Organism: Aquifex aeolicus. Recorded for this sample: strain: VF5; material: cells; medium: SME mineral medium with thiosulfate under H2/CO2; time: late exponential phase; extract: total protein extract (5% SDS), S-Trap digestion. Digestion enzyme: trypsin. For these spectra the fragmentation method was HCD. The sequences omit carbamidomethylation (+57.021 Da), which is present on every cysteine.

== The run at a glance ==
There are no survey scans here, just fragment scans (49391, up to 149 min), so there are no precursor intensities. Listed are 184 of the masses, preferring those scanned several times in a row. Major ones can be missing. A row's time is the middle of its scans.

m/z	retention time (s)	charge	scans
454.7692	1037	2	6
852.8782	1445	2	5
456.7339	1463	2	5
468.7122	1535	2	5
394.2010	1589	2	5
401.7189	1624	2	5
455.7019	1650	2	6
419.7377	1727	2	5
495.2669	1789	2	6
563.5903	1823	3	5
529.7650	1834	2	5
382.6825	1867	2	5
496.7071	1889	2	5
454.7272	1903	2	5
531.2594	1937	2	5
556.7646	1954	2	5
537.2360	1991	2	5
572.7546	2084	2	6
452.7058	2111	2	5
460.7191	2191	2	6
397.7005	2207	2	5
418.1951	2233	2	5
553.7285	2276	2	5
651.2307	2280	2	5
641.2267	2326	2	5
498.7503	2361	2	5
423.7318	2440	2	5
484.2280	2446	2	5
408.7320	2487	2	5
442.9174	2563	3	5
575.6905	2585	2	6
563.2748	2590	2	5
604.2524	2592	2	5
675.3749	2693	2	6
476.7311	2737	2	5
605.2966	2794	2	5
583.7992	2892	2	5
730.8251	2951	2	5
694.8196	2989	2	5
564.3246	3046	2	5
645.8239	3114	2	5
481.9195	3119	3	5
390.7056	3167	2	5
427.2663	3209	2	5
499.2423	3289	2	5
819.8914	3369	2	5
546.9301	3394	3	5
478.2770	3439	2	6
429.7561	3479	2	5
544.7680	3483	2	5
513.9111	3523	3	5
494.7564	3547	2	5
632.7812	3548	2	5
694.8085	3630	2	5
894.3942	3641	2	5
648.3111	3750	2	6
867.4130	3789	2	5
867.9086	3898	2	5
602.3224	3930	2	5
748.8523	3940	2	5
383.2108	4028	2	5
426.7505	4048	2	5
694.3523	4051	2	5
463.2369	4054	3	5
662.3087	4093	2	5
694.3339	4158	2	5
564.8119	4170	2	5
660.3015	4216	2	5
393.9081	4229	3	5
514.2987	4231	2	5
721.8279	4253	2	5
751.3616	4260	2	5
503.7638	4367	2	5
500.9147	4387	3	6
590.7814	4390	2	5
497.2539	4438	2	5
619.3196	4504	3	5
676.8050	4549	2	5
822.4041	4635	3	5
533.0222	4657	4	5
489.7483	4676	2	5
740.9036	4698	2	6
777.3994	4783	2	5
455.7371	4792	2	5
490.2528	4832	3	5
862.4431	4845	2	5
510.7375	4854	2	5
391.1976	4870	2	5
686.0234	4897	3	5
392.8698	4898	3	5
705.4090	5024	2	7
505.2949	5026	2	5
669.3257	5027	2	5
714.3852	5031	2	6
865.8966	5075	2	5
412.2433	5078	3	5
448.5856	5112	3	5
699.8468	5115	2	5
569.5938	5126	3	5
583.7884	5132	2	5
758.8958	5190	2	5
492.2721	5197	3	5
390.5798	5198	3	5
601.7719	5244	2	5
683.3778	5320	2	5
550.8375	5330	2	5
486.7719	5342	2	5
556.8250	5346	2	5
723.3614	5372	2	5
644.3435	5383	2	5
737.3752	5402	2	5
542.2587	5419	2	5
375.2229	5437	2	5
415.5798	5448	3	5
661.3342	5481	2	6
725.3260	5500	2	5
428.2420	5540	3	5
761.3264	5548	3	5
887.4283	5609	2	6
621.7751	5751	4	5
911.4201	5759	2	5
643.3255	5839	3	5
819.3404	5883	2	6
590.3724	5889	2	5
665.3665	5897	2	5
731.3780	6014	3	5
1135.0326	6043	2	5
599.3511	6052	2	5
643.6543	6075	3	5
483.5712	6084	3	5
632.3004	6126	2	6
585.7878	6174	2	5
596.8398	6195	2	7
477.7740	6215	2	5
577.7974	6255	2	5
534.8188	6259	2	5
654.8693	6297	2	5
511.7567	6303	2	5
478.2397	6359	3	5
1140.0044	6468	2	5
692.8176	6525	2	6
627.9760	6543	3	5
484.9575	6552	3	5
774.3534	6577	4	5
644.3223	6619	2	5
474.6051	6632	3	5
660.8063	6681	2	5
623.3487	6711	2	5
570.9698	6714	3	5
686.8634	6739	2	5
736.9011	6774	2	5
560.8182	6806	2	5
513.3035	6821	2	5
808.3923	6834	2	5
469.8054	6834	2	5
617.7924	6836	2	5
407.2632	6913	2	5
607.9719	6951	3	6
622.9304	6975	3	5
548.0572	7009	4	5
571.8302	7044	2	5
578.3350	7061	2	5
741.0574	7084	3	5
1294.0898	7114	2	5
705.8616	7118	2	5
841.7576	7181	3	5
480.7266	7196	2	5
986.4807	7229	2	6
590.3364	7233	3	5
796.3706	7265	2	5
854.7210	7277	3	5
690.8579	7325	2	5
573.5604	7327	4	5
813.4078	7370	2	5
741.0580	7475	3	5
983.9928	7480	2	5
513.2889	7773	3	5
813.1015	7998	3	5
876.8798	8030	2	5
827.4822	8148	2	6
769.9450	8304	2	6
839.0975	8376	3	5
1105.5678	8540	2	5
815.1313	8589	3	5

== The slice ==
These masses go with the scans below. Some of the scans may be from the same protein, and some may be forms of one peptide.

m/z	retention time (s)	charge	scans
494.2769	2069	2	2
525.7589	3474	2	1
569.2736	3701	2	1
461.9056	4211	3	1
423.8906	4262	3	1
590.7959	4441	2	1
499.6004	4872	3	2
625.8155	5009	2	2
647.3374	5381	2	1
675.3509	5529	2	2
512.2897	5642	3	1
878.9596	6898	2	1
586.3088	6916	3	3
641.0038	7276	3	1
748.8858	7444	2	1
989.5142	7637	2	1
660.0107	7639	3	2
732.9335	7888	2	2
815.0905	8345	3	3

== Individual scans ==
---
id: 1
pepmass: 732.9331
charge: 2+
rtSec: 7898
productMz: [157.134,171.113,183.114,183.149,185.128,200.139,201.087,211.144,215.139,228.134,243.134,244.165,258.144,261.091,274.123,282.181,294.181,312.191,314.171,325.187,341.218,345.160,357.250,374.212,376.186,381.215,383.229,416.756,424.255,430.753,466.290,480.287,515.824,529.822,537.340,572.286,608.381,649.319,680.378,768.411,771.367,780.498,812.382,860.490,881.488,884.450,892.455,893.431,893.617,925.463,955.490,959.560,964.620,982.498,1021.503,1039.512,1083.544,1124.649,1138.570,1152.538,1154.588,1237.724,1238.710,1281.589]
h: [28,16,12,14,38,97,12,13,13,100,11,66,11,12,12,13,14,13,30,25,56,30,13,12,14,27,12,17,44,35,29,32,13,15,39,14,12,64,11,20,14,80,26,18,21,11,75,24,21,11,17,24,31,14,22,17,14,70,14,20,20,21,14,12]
Annotation: 244.17 -> y(2) +PK, 357.25 -> y(3) +I, 780.50 -> y(7), 964.62 -> y(9) +AL, 1124.65 -> y(10) +C, 1237.72 -> y(11) +I, 228.13 -> b(2) +NL, 341.22 -> b(3) +I, 572.29 -> b(5) +CA, 881.49 -> b(8) +LPV, 200.14 -> a(2), 282.18 -> int. ALP, 325.19 -> int. PVQ, 345.16 -> int. ICA, 424.26 -> int. PVQV, 537.34 -> int. PVQVI
Candidate peptides:
#1 NLICALPVQVIPK: 99%
Source protein: Glycerol-3-phosphate dehydrogenase [NAD(P)+] (gpsA, O67555)
Apparently also in the isolation window: TPLAQAIYDFAQK (2+), giving 312.19 -> b(3), 383.23 -> b(4), 771.37 -> y(6), 884.45 -> y(7), 955.49 -> y(8), 1083.54 -> y(9), 1154.59 -> y(10)

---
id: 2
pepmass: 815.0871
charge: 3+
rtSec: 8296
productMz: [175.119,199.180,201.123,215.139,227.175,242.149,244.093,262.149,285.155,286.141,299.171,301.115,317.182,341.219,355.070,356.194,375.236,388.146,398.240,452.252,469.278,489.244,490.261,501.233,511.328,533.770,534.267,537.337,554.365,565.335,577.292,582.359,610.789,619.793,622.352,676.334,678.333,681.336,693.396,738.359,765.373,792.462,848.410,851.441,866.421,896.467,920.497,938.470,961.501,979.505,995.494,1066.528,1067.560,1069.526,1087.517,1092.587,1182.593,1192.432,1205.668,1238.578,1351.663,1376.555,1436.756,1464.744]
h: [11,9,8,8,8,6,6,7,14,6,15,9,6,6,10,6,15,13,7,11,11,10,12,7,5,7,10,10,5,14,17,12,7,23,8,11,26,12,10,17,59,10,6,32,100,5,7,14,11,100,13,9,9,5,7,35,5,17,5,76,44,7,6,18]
Annotation: 175.12 -> y(1) +R, 262.15 -> y(2) +S, 375.24 -> y(3) +L, 490.26 -> y(4) +D, 577.29 -> y(5) +S, 765.37 -> y(7) +ST, 866.42 -> y(8) +T, 979.51 -> y(9) +L, 1092.59 -> y(10) +I, 1205.67 -> y(11) +L, 534.27 -> b(4), 681.34 -> b(5) +F, 738.36 -> b(6) +G, 851.44 -> b(7) +L, 938.47 -> b(8) +S, 995.49 -> b(9) +G, 1066.53 -> b(10) +A, 533.77 -> b(10)²⁺, 1238.58 -> b(12) +GD, 619.79 -> b(12)²⁺, 1351.66 -> b(13) +L, 676.33 -> b(13)²⁺, 1464.74 -> b(14) +I, 848.41 -> y(8)-H2O, 961.50 -> y(9)-H2O, 489.24 -> b(9)-H2O²⁺, 610.79 -> b(12)-H2O²⁺, 1436.76 -> a(14), 199.18 -> int. LI-CO, 201.12 -> int. LS, 215.14 -> int. LT, 227.18 -> int. LI, 244.09 -> int. AGD, 286.14 -> int. GDL, 301.12 -> int. GAGD
Candidate peptides:
#1 RETFFGLSGAGDLILTSTSDLSR: 99%
Source protein: Glycerol-3-phosphate dehydrogenase [NAD(P)+] (gpsA, O67555)

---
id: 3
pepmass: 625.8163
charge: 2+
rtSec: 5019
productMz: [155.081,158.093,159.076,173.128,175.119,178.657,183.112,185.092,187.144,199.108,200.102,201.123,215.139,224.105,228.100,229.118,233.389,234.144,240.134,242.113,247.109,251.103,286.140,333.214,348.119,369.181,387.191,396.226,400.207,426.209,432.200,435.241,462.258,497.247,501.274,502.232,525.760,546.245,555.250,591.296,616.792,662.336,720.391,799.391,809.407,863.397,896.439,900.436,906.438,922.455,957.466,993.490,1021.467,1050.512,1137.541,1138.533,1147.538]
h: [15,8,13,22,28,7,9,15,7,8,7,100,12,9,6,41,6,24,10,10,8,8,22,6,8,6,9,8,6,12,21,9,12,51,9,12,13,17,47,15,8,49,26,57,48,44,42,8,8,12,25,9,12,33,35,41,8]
Annotation: 234.14 -> y(2) +SK, 333.21 -> y(3) +V, 462.26 -> y(4) +E, 591.30 -> y(5) +E, 662.34 -> y(6) +A, 809.41 -> y(7) +F, 896.44 -> y(8) +S, 993.49 -> y(9) +P, 497.25 -> y(9)²⁺, 1050.51 -> y(10) +G, 525.76 -> y(10)²⁺, 1137.54 -> y(11) +S, 201.12 -> b(2) +LS, 183.11 -> b(2)-H2O, 240.13 -> b(3)-H2O, 173.13 -> a(2), 155.08 -> int. GP, 185.09 -> int. PS, 224.11 -> int. SGP-H2O, 229.12 -> int. EV, 242.11 -> int. SGP
Candidate peptides:
#1 LSGPSFAEEVSK: 99%
Source protein: Glycerol-3-phosphate dehydrogenase [NAD(P)+] (gpsA, O67555)

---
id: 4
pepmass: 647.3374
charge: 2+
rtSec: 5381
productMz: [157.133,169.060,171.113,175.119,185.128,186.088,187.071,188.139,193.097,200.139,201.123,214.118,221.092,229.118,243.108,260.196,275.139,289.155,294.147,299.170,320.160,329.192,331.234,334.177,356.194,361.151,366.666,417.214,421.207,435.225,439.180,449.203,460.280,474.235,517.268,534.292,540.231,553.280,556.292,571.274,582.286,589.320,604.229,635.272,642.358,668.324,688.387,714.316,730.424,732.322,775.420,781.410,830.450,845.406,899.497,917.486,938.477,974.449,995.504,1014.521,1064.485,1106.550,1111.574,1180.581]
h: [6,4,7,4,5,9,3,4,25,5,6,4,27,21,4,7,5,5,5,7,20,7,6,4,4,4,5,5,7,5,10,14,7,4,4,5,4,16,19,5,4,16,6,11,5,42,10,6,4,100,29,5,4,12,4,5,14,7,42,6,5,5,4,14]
Annotation: 260.20 -> y(2) +LK, 331.23 -> y(3) +A, 460.28 -> y(4) +E, 589.32 -> y(5) +E, 688.39 -> y(6) +V, 775.42 -> y(7) +S, 938.48 -> y(8) +Y, 995.50 -> y(9) +G, 1180.58 -> y(11) +GQ, 171.11 -> b(2) +LG, 299.17 -> b(3) +Q, 356.19 -> b(4) +G, 1106.55 -> y(10)-NH3, 553.28 -> y(10)-H2O²⁺, 582.29 -> y(11)-NH3²⁺, 243.11 -> int. GQG
Candidate peptides:
#1 LGQGYSVEEALK: 99%
Source protein: Glycerol-3-phosphate dehydrogenase [NAD(P)+] (gpsA, O67555)

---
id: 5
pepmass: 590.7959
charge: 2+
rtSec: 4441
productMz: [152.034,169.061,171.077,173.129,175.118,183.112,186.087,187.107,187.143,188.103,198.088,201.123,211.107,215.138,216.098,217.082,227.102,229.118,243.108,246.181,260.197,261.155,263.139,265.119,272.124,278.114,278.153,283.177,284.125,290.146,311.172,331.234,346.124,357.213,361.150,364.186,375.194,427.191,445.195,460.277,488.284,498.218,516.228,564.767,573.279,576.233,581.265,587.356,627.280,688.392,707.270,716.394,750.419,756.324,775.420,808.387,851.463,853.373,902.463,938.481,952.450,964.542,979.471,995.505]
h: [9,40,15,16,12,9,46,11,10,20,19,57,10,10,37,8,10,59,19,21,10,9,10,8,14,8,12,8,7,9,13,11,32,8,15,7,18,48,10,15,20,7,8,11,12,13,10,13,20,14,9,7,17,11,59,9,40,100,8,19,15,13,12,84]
Compared with scan 4, this peptide measures about 113.08 Da lighter. Shared peaks include scan 4's y(2), y(3), y(4), y(6), y(7), y(8) and y(9). Shifted by that mass: that scan's b(3) to 186.09 (b(2) here), b(4) to 243.11 (b(3) here).
Annotation: 260.20 -> y(2) +LK, 331.23 -> y(3) +A, 460.28 -> y(4) +E, 688.39 -> y(6) +VE, 775.42 -> y(7) +S, 938.48 -> y(8) +Y, 995.51 -> y(9) +G, 186.09 -> b(2) +GQ, 243.11 -> b(3) +G, 169.06 -> b(2)-NH3, 445.20 -> int. SVEE
Candidate peptides:
#1 GQGYSVEEALK: 99%
Source protein: Glycerol-3-phosphate dehydrogenase [NAD(P)+] (gpsA, O67555)

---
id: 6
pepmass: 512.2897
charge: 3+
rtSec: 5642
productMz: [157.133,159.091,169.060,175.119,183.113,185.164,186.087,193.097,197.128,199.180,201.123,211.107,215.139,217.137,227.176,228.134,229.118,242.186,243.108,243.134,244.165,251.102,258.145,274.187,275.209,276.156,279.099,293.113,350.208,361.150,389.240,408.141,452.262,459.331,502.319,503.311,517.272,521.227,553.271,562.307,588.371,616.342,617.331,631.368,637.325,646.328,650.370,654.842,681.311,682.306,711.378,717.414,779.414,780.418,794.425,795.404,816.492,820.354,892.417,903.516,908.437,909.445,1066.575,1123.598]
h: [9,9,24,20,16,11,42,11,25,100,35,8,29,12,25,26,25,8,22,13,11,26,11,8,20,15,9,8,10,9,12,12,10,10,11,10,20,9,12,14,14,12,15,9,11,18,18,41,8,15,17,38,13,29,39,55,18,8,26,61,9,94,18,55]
Annotation: 275.21 -> y(2) +KK, 459.33 -> y(4) +AL, 588.37 -> y(5) +E, 717.41 -> y(6) +E, 816.49 -> y(7) +V, 903.52 -> y(8) +S, 452.26 -> y(8)²⁺, 1066.58 -> y(9) +Y, 1123.60 -> y(10) +G, 562.31 -> y(10)²⁺, 654.84 -> y(12)²⁺ +GQ, 711.38 -> y(13)²⁺ +L, 227.18 -> b(2) +LL, 350.21 -> y(6)-H2O²⁺, 617.33 -> y(11)-H2O²⁺, 646.33 -> y(12)-NH3²⁺, 199.18 -> a(2), 243.11 -> int. GQG
Candidate peptides:
#1 LLGQGYSVEEALKK: 99%
Source protein: Glycerol-3-phosphate dehydrogenase [NAD(P)+] (gpsA, O67555)

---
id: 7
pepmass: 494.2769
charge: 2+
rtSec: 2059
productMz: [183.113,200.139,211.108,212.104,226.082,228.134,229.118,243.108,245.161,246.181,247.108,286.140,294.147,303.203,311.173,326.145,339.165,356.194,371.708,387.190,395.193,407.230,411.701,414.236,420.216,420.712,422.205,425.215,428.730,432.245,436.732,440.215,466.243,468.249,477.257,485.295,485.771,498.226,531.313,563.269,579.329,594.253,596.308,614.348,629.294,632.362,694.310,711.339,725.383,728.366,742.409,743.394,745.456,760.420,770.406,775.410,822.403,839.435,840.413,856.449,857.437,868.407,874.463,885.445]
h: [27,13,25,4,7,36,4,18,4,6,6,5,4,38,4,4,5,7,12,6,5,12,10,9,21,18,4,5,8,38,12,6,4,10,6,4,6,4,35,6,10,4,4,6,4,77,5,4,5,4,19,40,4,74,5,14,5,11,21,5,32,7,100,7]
Annotation: 246.18 -> y(2) +VK, 303.20 -> y(3) +G, 432.25 -> y(4) +E, 531.31 -> y(5) +V, 632.36 -> y(6) +T, 760.42 -> y(7) +Q, 874.46 -> y(8) +N, 228.13 -> b(2) +IN, 356.19 -> b(3) +Q, 414.24 -> y(4)-H2O, 614.35 -> y(6)-H2O, 742.41 -> y(7)-H2O, 743.39 -> y(7)-NH3, 371.71 -> y(7)-H2O²⁺, 856.45 -> y(8)-H2O, 857.44 -> y(8)-NH3, 428.73 -> y(8)-H2O²⁺, 211.11 -> b(2)-NH3, 339.17 -> b(3)-NH3, 440.22 -> b(4)-NH3, 200.14 -> a(2), 229.12 -> int. VE, 243.11 -> int. NQ, 286.14 -> int. VEG, 387.19 -> int. TVEG
Candidate peptides:
#1 INQTVEGVK: 99%
Source protein: Glycerol-3-phosphate dehydrogenase [NAD(P)+] (gpsA, O67555)

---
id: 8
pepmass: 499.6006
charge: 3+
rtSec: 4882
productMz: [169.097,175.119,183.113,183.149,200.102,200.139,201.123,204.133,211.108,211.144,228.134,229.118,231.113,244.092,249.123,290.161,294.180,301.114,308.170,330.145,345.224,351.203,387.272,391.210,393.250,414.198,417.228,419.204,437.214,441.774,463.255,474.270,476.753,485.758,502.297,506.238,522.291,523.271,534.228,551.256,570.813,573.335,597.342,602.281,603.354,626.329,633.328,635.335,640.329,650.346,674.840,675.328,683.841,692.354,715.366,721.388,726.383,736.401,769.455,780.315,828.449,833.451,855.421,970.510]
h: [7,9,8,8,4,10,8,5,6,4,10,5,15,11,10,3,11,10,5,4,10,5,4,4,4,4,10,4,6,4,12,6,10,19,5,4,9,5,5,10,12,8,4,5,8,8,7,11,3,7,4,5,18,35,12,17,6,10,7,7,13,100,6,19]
Annotation: 175.12 -> y(1) +R, 345.22 -> y(3) +GI, 474.27 -> y(4) +E, 573.34 -> y(5) +V, 736.40 -> y(6) +Y, 833.45 -> y(7) +P, 417.23 -> y(7)²⁺, 970.51 -> y(8) +H, 485.76 -> y(8)²⁺, 570.81 -> y(10)²⁺ +GI, 635.34 -> y(11)²⁺ +E, 692.35 -> y(12)²⁺ +N, 228.13 -> b(2) +IN, 414.20 -> b(4) +EG, 476.75 -> y(8)-H2O²⁺, 626.33 -> y(11)-H2O²⁺, 683.84 -> y(12)-NH3²⁺, 211.11 -> b(2)-NH3, 200.14 -> a(2), 201.12 -> int. VE-CO, 229.12 -> int. VE, 244.09 -> int. NE, 301.11 -> int. NEG, 308.17 -> int. GIH, 437.21 -> int. EGIH
Candidate peptides:
#1 INEGIHPYVEGIR: 99%
Source protein: Glycerol-3-phosphate dehydrogenase [NAD(P)+] (gpsA, O67555)

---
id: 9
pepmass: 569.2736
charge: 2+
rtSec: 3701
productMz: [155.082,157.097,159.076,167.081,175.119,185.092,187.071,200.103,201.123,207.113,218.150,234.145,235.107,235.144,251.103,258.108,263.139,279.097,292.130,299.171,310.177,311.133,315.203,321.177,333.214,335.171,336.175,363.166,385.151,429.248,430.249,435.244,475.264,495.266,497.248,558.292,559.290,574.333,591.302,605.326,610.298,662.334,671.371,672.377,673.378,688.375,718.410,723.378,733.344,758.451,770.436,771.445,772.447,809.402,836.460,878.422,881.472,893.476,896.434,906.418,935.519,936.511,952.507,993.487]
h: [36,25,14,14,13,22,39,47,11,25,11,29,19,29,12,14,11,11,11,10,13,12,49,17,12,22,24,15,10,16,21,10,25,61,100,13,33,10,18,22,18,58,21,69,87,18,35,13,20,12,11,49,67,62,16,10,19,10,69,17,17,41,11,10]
Against scan 3, the neutral mass is about 113.09 Da lighter. Recurring here: scan 3's y(2), y(3), y(5), y(6), y(7), y(8), y(9) and y(9)²⁺.
Annotation: 234.15 -> y(2) +SK, 333.21 -> y(3) +V, 591.30 -> y(5) +EE, 662.33 -> y(6) +A, 809.40 -> y(7) +F, 896.43 -> y(8) +S, 993.49 -> y(9) +P, 497.25 -> y(9)²⁺, 315.20 -> y(3)-H2O, 878.42 -> y(8)-H2O, 311.13 -> b(4)-H2O
Candidate peptides:
#1 SGPSFAEEVSK: 99%
Source protein: Glycerol-3-phosphate dehydrogenase [NAD(P)+] (gpsA, O67555)

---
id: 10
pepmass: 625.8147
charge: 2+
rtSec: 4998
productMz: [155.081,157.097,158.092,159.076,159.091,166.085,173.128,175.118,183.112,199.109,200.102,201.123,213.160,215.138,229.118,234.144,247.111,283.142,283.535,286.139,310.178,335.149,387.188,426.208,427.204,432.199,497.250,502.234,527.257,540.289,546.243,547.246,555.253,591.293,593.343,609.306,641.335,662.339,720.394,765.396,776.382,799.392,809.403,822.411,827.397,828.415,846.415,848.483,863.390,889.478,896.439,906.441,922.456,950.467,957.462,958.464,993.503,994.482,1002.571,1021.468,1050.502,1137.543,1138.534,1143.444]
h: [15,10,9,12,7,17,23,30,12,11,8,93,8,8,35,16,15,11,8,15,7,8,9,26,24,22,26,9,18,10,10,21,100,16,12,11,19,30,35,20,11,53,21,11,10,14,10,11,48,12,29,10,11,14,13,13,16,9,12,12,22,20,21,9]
Same precursor as scan 3 and at about the same time. The peaks in common include scan 3's y(5), y(6), y(7), y(8), y(9), y(9)²⁺, y(10) and y(11).
Annotation: 234.14 -> y(2) +SK, 591.29 -> y(5) +EEV, 662.34 -> y(6) +A, 809.40 -> y(7) +F, 896.44 -> y(8) +S, 993.50 -> y(9) +P, 497.25 -> y(9)²⁺, 1050.50 -> y(10) +G, 1137.54 -> y(11) +S, 201.12 -> b(2) +LS, 183.11 -> b(2)-H2O, 173.13 -> a(2)
Candidate peptides:
#1 LSGPSFAEEVSK: 99%
Source protein: Glycerol-3-phosphate dehydrogenase [NAD(P)+] (gpsA, O67555)

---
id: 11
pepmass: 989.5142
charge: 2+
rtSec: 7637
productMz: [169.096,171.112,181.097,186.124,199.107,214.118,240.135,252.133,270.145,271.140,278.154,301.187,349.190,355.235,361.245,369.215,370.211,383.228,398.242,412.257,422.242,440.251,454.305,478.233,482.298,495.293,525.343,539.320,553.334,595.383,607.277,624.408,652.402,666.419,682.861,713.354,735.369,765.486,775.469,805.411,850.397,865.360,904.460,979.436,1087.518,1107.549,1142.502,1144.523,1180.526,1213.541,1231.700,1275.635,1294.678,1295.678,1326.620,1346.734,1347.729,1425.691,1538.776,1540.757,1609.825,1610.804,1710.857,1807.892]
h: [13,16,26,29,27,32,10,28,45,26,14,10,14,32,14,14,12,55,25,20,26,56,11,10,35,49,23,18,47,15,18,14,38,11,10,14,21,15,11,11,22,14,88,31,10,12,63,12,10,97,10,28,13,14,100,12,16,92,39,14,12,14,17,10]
Annotation: 278.15 -> y(2) +MK, 349.19 -> y(3) +A, 478.23 -> y(4) +E, 607.28 -> y(5) +E, 735.37 -> y(6) +K, 850.40 -> y(7) +D, 979.44 -> y(8) +E, 1142.50 -> y(9) +Y, 1213.54 -> y(10) +A, 1326.62 -> y(11) +L, 1425.69 -> y(12) +V, 713.35 -> y(12)²⁺, 1538.78 -> y(13) +I, 1609.83 -> y(14) +A, 805.41 -> y(14)²⁺, 1710.86 -> y(15) +T, 904.46 -> y(16)²⁺ +P, 171.11 -> b(2) +GL, 369.22 -> b(4) +PT, 440.25 -> b(5) +A, 553.33 -> b(6) +I, 652.40 -> b(7) +V, 765.49 -> b(8) +L, 422.24 -> b(5)-H2O, 412.26 -> a(5), 525.34 -> a(6), 624.41 -> a(7), 181.10 -> int. PT-H2O, 199.11 -> int. PT, 252.13 -> int. PTA-H2O, 270.15 -> int. PTA, 383.23 -> int. LPTA, 482.30 -> int. PTAIV, 595.38 -> int. PTAIVL
Candidate peptides:
#1 GLPTAIVLAYEDKEEAMK: 99%
Source protein: Glycerol-3-phosphate dehydrogenase [NAD(P)+] (gpsA, O67555)

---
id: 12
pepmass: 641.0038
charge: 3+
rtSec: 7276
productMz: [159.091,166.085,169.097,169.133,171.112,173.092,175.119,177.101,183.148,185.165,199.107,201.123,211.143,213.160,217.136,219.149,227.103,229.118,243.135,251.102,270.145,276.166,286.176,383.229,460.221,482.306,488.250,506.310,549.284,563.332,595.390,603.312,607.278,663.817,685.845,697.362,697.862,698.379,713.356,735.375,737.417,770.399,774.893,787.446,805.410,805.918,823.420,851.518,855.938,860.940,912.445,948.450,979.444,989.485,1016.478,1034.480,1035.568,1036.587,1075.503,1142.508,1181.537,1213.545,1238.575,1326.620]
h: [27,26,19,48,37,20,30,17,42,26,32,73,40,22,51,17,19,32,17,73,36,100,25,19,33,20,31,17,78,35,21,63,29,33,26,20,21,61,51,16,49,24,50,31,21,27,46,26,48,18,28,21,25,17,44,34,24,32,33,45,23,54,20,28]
Against scan 11, this peptide measures about 57.02 Da lighter. The peaks in common include that scan's y(5), y(6), y(8), y(9), y(10), y(11), y(12)²⁺ and y(14)²⁺. Moved by the same mass: scan 11's b(5) to 383.23 (b(4) here), b(7) to 595.39 (b(6) here).
Annotation: 607.28 -> y(5), 735.38 -> y(6) +K, 979.44 -> y(8) +ED, 1142.51 -> y(9) +Y, 1213.55 -> y(10) +A, 1326.62 -> y(11) +L, 663.82 -> y(11)²⁺, 713.36 -> y(12)²⁺ +V, 805.41 -> y(14)²⁺ +AI, 855.94 -> y(15)²⁺ +T, 603.31 -> y(16)³⁺ +P, 211.14 -> b(2) +LP, 383.23 -> b(4) +TA, 595.39 -> b(6) +IV, 460.22 -> y(4)-H2O, 183.15 -> a(2), 270.15 -> int. PTA, 286.18 -> int. TAI, 805.92 -> y(14)²⁺ isotope
Candidate peptides:
#1 LPTAIVLAYEDKEEAMK: 99%
Source protein: Glycerol-3-phosphate dehydrogenase [NAD(P)+] (gpsA, O67555)

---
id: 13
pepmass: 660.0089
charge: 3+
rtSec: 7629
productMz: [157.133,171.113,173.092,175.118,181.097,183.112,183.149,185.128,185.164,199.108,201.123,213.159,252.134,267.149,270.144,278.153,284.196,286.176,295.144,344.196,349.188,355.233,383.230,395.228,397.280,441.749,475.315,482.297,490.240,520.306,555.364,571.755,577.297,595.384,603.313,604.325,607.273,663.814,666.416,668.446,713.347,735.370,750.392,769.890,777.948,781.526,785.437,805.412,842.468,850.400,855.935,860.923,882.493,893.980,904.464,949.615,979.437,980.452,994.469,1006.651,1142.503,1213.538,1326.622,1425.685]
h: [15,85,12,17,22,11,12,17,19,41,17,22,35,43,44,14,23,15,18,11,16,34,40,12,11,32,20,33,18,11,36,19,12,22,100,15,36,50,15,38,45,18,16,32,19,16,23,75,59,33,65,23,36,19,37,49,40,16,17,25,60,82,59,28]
The same neutral mass as scan 11, at another charge and at about the same time. Recurring here: scan 11's y(8), y(9), y(10), y(11), y(12), y(12)²⁺, y(14)²⁺ and y(16)²⁺.
Annotation: 278.15 -> y(2) +MK, 349.19 -> y(3) +A, 607.27 -> y(5) +EE, 735.37 -> y(6) +K, 850.40 -> y(7) +D, 979.44 -> y(8) +E, 1142.50 -> y(9) +Y, 571.76 -> y(9)²⁺, 1213.54 -> y(10) +A, 1326.62 -> y(11) +L, 663.81 -> y(11)²⁺, 1425.69 -> y(12) +V, 713.35 -> y(12)²⁺, 769.89 -> y(13)²⁺ +I, 805.41 -> y(14)²⁺ +A, 855.94 -> y(15)²⁺ +T, 904.46 -> y(16)²⁺ +P, 603.31 -> y(16)³⁺, 171.11 -> b(2) +GL, 157.13 -> int. AI-CO, 173.09 -> int. TA, 181.10 -> int. PT-H2O, 185.13 -> int. AI, 185.16 -> int. IV-CO, 199.11 -> int. PT, 213.16 -> int. IV, 252.13 -> int. PTA-H2O, 270.14 -> int. PTA, 284.20 -> int. AIV, 286.18 -> int. TAI, 383.23 -> int. LPTA, 397.28 -> int. AIVL, 482.30 -> int. PTAIV, 595.38 -> int. PTAIVL
Candidate peptides:
#1 GLPTAIVLAYEDKEEAMK: 99%
Source protein: Glycerol-3-phosphate dehydrogenase [NAD(P)+] (gpsA, O67555)
Apparently also in the isolation window: RGFEIFNETPPEVIAEK (3+), giving 490.24 -> b(4), 750.39 -> b(6), 785.44 -> y(7), 882.49 -> y(8)

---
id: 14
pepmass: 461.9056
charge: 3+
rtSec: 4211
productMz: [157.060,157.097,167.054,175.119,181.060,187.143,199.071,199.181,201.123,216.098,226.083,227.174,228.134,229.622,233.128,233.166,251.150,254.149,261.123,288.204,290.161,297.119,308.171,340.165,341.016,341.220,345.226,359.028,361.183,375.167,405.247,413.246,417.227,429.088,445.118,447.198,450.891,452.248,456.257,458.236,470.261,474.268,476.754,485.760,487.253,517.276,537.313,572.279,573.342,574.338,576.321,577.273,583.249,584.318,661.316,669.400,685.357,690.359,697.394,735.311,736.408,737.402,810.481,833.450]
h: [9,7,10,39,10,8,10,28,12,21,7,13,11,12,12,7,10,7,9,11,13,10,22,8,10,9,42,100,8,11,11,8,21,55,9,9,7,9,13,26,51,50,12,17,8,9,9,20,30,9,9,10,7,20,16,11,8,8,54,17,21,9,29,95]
Compared with scan 8, this peptide measures about 113.09 Da lighter. Recurring here: scan 8's y(1), y(3), y(4), y(5), y(7), y(7)²⁺ and y(8)²⁺.
Annotation: 175.12 -> y(1) +R, 288.20 -> y(2) +I, 345.23 -> y(3) +G, 474.27 -> y(4) +E, 573.34 -> y(5) +V, 833.45 -> y(7) +PY, 417.23 -> y(7)²⁺, 485.76 -> y(8)²⁺ +H, 456.26 -> y(4)-H2O, 476.75 -> y(8)-H2O²⁺, 226.08 -> b(2)-H2O, 216.10 -> a(2), 308.17 -> int. GIH
Candidate peptides:
#1 NEGIHPYVEGIR: 99%
Source protein: Glycerol-3-phosphate dehydrogenase [NAD(P)+] (gpsA, O67555)

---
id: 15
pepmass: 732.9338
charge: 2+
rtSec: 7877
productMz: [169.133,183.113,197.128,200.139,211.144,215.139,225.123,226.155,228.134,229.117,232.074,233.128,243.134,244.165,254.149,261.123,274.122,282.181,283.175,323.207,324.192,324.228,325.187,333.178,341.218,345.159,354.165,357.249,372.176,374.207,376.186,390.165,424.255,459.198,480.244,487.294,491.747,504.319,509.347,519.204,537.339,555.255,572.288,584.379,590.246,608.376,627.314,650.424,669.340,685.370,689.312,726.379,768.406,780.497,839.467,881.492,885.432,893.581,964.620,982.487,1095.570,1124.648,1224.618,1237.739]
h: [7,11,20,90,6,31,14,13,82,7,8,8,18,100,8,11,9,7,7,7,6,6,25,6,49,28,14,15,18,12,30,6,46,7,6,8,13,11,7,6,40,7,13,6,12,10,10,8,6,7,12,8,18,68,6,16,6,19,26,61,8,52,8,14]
Same precursor as scan 1 and at about the same time. Recurring here: scan 1's b(5), b(8), y(2), y(3), y(7), y(9), y(10) and y(11).
Annotation: 244.17 -> y(2) +PK, 357.25 -> y(3) +I, 584.38 -> y(5) +QV, 780.50 -> y(7) +PV, 893.58 -> y(8) +L, 964.62 -> y(9) +A, 1124.65 -> y(10) +C, 1237.74 -> y(11) +I, 228.13 -> b(2) +NL, 341.22 -> b(3) +I, 572.29 -> b(5) +CA, 685.37 -> b(6) +L, 881.49 -> b(8) +PV, 226.16 -> y(2)-H2O, 323.21 -> b(3)-H2O, 324.19 -> b(3)-NH3, 555.26 -> b(5)-NH3, 200.14 -> a(2), 169.13 -> int. PV-CO, 197.13 -> int. PV, 211.14 -> int. LP, 232.07 -> int. CA, 274.12 -> int. IC, 282.18 -> int. ALP, 325.19 -> int. PVQ, 345.16 -> int. ICA, 424.26 -> int. PVQV, 537.34 -> int. PVQVI
Candidate peptides:
#1 NLICALPVQVIPK: 99%
Source protein: Glycerol-3-phosphate dehydrogenase [NAD(P)+] (gpsA, O67555)

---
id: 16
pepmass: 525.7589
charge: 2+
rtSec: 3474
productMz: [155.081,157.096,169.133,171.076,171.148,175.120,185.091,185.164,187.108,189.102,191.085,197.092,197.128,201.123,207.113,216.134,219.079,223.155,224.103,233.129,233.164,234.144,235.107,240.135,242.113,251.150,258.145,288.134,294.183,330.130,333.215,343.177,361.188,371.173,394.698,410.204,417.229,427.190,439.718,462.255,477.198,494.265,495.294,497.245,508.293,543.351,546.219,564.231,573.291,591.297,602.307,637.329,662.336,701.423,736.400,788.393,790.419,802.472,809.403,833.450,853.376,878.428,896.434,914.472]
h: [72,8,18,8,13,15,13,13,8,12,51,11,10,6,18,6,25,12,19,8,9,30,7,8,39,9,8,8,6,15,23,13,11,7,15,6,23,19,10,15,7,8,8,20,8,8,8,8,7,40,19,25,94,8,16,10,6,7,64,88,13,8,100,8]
Relative to scan 9, the neutral mass is about 87.03 Da lighter. The peaks in common include that scan's y(2), y(3), y(5), y(6), y(7), y(8) and y(9)²⁺.
Annotation: 234.14 -> y(2) +SK, 333.22 -> y(3) +V, 462.26 -> y(4) +E, 591.30 -> y(5) +E, 662.34 -> y(6) +A, 809.40 -> y(7) +F, 896.43 -> y(8) +S, 497.25 -> y(9)²⁺ +P, 155.08 -> b(2) +GP, 242.11 -> b(3) +S, 216.13 -> y(2)-H2O, 573.29 -> y(5)-H2O, 878.43 -> y(8)-H2O, 439.72 -> y(8)-H2O²⁺, 224.10 -> b(3)-H2O, 371.17 -> b(4)-H2O, 157.10 -> int. PS-CO, 185.09 -> int. PS, 187.11 -> int. VS, 207.11 -> int. SF-CO, 235.11 -> int. SF, 330.13 -> int. AEE, 477.20 -> int. FAEE
Candidate peptides:
#1 GPSFAEEVSK: 99%
Source protein: Glycerol-3-phosphate dehydrogenase [NAD(P)+] (gpsA, O67555)

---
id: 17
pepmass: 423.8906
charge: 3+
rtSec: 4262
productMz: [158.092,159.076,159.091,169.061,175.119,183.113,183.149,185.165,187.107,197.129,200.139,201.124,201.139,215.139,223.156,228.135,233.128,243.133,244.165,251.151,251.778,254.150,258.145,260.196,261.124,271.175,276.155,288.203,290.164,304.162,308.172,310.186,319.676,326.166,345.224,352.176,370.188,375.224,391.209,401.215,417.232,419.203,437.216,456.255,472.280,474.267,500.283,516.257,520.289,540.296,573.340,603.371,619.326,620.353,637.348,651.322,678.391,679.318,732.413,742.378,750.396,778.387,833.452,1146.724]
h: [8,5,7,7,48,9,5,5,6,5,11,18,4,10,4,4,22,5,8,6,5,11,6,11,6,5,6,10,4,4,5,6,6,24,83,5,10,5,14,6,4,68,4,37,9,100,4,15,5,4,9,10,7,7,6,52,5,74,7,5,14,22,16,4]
Compared with scan 14, this peptide measures about 114.05 Da lighter. The peaks in common include that scan's y(1), y(2), y(3), y(4), y(5), y(7) and y(7)²⁺.
Annotation: 175.12 -> y(1) +R, 288.20 -> y(2) +I, 345.22 -> y(3) +G, 474.27 -> y(4) +E, 573.34 -> y(5) +V, 833.45 -> y(7) +PY, 417.23 -> y(7)²⁺, 437.22 -> b(4), 158.09 -> y(1)-NH3, 271.18 -> y(2)-NH3, 456.26 -> y(4)-H2O, 169.06 -> b(2)-H2O, 419.20 -> b(4)-H2O, 516.26 -> b(5)-H2O, 679.32 -> b(6)-H2O, 778.39 -> b(7)-H2O, 159.08 -> a(2), 223.16 -> int. IH-CO, 233.13 -> int. PY-CO, 251.15 -> int. IH, 261.12 -> int. PY, 308.17 -> int. GIH
Candidate peptides:
#1 EGIHPYVEGIR: 99%
Source protein: Glycerol-3-phosphate dehydrogenase [NAD(P)+] (gpsA, O67555)

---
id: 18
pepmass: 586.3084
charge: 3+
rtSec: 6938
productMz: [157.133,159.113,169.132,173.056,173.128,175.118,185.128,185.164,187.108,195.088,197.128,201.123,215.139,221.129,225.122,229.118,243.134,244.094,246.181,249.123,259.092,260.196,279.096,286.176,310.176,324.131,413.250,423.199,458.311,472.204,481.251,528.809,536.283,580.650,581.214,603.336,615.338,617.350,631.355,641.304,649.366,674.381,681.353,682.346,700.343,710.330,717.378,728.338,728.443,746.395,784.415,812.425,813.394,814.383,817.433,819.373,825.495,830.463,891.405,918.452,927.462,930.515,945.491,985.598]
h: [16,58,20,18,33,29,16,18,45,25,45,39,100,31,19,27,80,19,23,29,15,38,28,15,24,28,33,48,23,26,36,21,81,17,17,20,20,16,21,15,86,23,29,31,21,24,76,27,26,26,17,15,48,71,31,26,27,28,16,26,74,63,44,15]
Annotation: 246.18 -> y(2) +VK, 173.13 -> y(3)²⁺ +V, 603.34 -> y(5) +EE, 717.38 -> y(6) +N, 830.46 -> y(7) +I, 945.49 -> y(8) +D, 195.09 -> b(2) +GH, 324.13 -> b(3) +E, 423.20 -> b(4) +V, 536.28 -> b(5) +L, 649.37 -> b(6) +L, 812.43 -> b(7) +Y, 927.46 -> b(8) +D, 631.36 -> b(6)-H2O, 472.20 -> int. DINE
Candidate peptides:
#1 GHEVLLYDINEEVVK: 99%
Source protein: Glycerol-3-phosphate dehydrogenase [NAD(P)+] (gpsA, O67555)

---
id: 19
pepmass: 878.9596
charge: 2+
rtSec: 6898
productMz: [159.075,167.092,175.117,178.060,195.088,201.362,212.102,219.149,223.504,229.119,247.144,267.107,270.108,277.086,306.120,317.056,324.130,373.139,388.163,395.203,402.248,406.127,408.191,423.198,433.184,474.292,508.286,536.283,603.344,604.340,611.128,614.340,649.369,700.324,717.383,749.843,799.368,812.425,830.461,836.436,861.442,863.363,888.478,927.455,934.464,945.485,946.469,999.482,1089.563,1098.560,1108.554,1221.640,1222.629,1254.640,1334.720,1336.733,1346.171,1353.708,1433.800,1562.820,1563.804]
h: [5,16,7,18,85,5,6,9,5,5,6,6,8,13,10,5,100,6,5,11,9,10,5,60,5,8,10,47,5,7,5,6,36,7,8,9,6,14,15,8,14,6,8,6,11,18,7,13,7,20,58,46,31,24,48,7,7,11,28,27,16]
The same neutral mass as scan 18, in a different charge state. The peaks in common include scan 18's b(5), b(6), b(7), b(8), y(5), y(6), y(7) and y(8).
Annotation: 474.29 -> y(4), 603.34 -> y(5) +E, 717.38 -> y(6) +N, 830.46 -> y(7) +I, 945.49 -> y(8) +D, 1108.55 -> y(9) +Y, 1221.64 -> y(10) +L, 1334.72 -> y(11) +L, 1433.80 -> y(12) +V, 1562.82 -> y(13) +E, 195.09 -> b(2) +GH, 324.13 -> b(3) +E, 423.20 -> b(4) +V, 536.28 -> b(5) +L, 649.37 -> b(6) +L, 812.43 -> b(7) +Y, 927.46 -> b(8) +D, 306.12 -> b(3)-H2O, 167.09 -> a(2), 395.20 -> a(4), 508.29 -> a(5), 229.12 -> int. EV, 267.11 -> int. HE
Candidate peptides:
#1 GHEVLLYDINEEVVK: 99%
Source protein: Glycerol-3-phosphate dehydrogenase [NAD(P)+] (gpsA, O67555)
Apparently also in the isolation window: M[Oxidation]EEVGVVYYVGDGVAR (2+), giving 175.12 -> y(1), 277.09 -> b(2), 402.25 -> y(4), 406.13 -> b(3), 1098.56 -> y(10), 1254.64 -> y(12), 1353.71 -> y(13)

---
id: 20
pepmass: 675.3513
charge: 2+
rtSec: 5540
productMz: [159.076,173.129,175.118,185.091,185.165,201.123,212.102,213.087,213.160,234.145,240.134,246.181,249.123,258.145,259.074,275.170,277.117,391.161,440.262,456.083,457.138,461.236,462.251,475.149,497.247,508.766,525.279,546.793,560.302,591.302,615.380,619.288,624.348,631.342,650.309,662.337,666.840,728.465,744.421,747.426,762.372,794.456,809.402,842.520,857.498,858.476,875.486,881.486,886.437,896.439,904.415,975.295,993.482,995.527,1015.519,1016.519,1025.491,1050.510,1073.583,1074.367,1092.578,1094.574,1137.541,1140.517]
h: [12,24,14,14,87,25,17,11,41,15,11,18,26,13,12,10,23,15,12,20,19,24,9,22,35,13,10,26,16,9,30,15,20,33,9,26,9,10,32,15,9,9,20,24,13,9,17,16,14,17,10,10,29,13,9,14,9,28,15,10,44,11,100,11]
Relative to scan 3, this peptide measures about 99.07 Da heavier. Shared peaks include that scan's y(5), y(6), y(7), y(8), y(9), y(9)²⁺, y(10) and y(11).
Annotation: 234.15 -> y(2) +SK, 462.25 -> y(4) +EV, 591.30 -> y(5) +E, 662.34 -> y(6) +A, 809.40 -> y(7) +F, 896.44 -> y(8) +S, 993.48 -> y(9) +P, 497.25 -> y(9)²⁺, 1050.51 -> y(10) +G, 1137.54 -> y(11) +S, 213.16 -> b(2) +VL, 185.17 -> a(2), 666.84 -> p-NH3²⁺, 240.13 -> int. LSG-H2O, 258.15 -> int. LSG
Candidate peptides:
#1 VLSGPSFAEEVSK: 99%
Source protein: Glycerol-3-phosphate dehydrogenase [NAD(P)+] (gpsA, O67555)

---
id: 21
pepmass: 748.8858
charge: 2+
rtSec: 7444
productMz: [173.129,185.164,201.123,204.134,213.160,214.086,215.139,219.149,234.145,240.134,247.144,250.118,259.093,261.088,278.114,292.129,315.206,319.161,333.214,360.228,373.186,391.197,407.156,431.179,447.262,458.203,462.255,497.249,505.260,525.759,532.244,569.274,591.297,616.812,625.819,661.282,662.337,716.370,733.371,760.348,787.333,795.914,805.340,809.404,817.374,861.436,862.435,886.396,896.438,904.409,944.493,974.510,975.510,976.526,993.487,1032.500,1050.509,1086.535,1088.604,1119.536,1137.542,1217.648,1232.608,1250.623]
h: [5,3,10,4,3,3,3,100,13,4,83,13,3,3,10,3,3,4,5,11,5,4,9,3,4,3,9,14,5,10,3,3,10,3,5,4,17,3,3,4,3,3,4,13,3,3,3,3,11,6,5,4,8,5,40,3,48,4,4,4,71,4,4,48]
Against scan 20, this peptide measures about 147.07 Da heavier. The peaks in common include scan 20's y(5), y(6), y(7), y(8), y(9), y(9)²⁺, y(10) and y(11). Shifted by that mass: that scan's b(2) to 360.23 (b(3) here).
Annotation: 234.15 -> y(2) +SK, 333.21 -> y(3) +V, 462.26 -> y(4) +E, 591.30 -> y(5) +E, 662.34 -> y(6) +A, 809.40 -> y(7) +F, 896.44 -> y(8) +S, 993.49 -> y(9) +P, 497.25 -> y(9)²⁺, 1050.51 -> y(10) +G, 525.76 -> y(10)²⁺, 1137.54 -> y(11) +S, 569.27 -> y(11)²⁺, 1250.62 -> y(12) +L, 625.82 -> y(12)²⁺, 247.14 -> b(2) +FV, 360.23 -> b(3) +L, 447.26 -> b(4) +S, 315.21 -> y(3)-H2O, 1032.50 -> y(10)-H2O, 1119.54 -> y(11)-H2O, 1232.61 -> y(12)-H2O, 616.81 -> y(12)-H2O²⁺, 219.15 -> a(2), 173.13 -> int. LS-CO, 185.16 -> int. VL-CO, 201.12 -> int. LS, 213.16 -> int. VL, 259.09 -> int. EE, 532.24 -> int. PSFAE, 661.28 -> int. PSFAEE
Candidate peptides:
#1 FVLSGPSFAEEVSK: 99%
Source protein: Glycerol-3-phosphate dehydrogenase [NAD(P)+] (gpsA, O67555)

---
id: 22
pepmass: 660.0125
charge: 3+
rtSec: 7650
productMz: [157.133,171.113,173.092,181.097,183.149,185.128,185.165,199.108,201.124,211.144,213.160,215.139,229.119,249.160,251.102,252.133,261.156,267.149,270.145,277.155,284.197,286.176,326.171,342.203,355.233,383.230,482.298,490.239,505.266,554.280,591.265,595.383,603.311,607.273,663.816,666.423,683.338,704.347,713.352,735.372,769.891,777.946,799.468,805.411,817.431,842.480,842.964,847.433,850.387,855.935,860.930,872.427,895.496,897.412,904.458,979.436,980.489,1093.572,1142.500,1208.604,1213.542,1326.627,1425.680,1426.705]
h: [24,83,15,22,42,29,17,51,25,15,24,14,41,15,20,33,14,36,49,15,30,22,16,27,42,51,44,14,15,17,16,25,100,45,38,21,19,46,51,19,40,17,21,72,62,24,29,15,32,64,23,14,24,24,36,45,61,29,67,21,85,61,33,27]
The same neutral mass as scan 11, at another charge and at about the same time. Recurring here: scan 11's y(8), y(9), y(10), y(11), y(12), y(12)²⁺, y(14)²⁺ and y(16)²⁺.
Annotation: 607.27 -> y(5), 735.37 -> y(6) +K, 850.39 -> y(7) +D, 979.44 -> y(8) +E, 1142.50 -> y(9) +Y, 1213.54 -> y(10) +A, 1326.63 -> y(11) +L, 663.82 -> y(11)²⁺, 1425.68 -> y(12) +V, 713.35 -> y(12)²⁺, 769.89 -> y(13)²⁺ +I, 805.41 -> y(14)²⁺ +A, 855.94 -> y(15)²⁺ +T, 904.46 -> y(16)²⁺ +P, 603.31 -> y(16)³⁺, 171.11 -> b(2) +GL, 704.35 -> y(12)-H2O²⁺, 847.43 -> y(15)-NH3²⁺, 252.13 -> int. PTA-H2O, 270.15 -> int. PTA, 284.20 -> int. AIV, 286.18 -> int. TAI, 383.23 -> int. LPTA, 482.30 -> int. PTAIV, 595.38 -> int. PTAIVL
Candidate peptides:
#1 GLPTAIVLAYEDKEEAMK: 99%
Source protein: Glycerol-3-phosphate dehydrogenase [NAD(P)+] (gpsA, O67555)

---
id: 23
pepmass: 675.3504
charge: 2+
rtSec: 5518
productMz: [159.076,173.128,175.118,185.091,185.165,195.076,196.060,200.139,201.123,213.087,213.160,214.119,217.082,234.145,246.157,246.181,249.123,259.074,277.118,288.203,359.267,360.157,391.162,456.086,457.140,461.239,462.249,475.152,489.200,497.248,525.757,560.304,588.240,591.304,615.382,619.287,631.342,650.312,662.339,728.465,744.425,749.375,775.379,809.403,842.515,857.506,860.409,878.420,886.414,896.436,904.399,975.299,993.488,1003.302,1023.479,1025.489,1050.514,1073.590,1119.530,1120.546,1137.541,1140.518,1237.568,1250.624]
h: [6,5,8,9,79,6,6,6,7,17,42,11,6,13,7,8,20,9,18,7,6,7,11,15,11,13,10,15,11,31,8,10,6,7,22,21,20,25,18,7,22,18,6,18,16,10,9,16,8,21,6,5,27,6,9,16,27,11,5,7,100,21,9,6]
Same precursor as scan 20 and at about the same time. The peaks in common include that scan's y(5), y(6), y(7), y(8), y(9), y(9)²⁺, y(10) and y(11).
Annotation: 234.15 -> y(2) +SK, 591.30 -> y(5) +EEV, 662.34 -> y(6) +A, 809.40 -> y(7) +F, 896.44 -> y(8) +S, 993.49 -> y(9) +P, 497.25 -> y(9)²⁺, 1050.51 -> y(10) +G, 525.76 -> y(10)²⁺, 1137.54 -> y(11) +S, 1250.62 -> y(12) +L, 213.16 -> b(2) +VL, 878.42 -> y(8)-H2O, 1119.53 -> y(11)-H2O, 185.17 -> a(2), 173.13 -> int. LS-CO, 185.09 -> int. PS, 201.12 -> int. LS
Candidate peptides:
#1 VLSGPSFAEEVSK: 99%
Source protein: Glycerol-3-phosphate dehydrogenase [NAD(P)+] (gpsA, O67555)

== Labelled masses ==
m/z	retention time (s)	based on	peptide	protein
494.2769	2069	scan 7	INQTVEGVK	gpsA
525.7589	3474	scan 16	GPSFAEEVSK	gpsA
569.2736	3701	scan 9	SGPSFAEEVSK	gpsA
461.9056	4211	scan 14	NEGIHPYVEGIR	gpsA
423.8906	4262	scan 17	EGIHPYVEGIR	gpsA
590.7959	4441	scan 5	GQGYSVEEALK	gpsA
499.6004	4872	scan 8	INEGIHPYVEGIR	gpsA
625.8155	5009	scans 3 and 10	LSGPSFAEEVSK	gpsA
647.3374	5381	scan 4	LGQGYSVEEALK	gpsA
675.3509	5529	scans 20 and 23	VLSGPSFAEEVSK	gpsA
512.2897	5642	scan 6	LLGQGYSVEEALKK	gpsA
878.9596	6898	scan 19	GHEVLLYDINEEVVK	gpsA
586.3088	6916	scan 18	GHEVLLYDINEEVVK	gpsA
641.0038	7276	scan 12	LPTAIVLAYEDKEEAMK	gpsA
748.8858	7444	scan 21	FVLSGPSFAEEVSK	gpsA
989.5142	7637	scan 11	GLPTAIVLAYEDKEEAMK	gpsA
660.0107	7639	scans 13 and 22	GLPTAIVLAYEDKEEAMK	gpsA
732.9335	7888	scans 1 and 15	NLICALPVQVIPK	gpsA
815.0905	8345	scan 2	RETFFGLSGAGDLILTSTSDLSR	gpsA

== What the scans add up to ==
- Scans 1, 2, 3, 4, 5, 6, 7, 8, 9, 10, 11, 12, 13, 14, 15, 16, 17, 18, 19, 20, 21, 22 and 23: 17 peptides of Glycerol-3-phosphate dehydrogenase [NAD(P)+] (gpsA, O67555). These scans cover residues 24-38, 40-52, 70-82, 123-154, 224-246 and 253-275 of its 324 residues.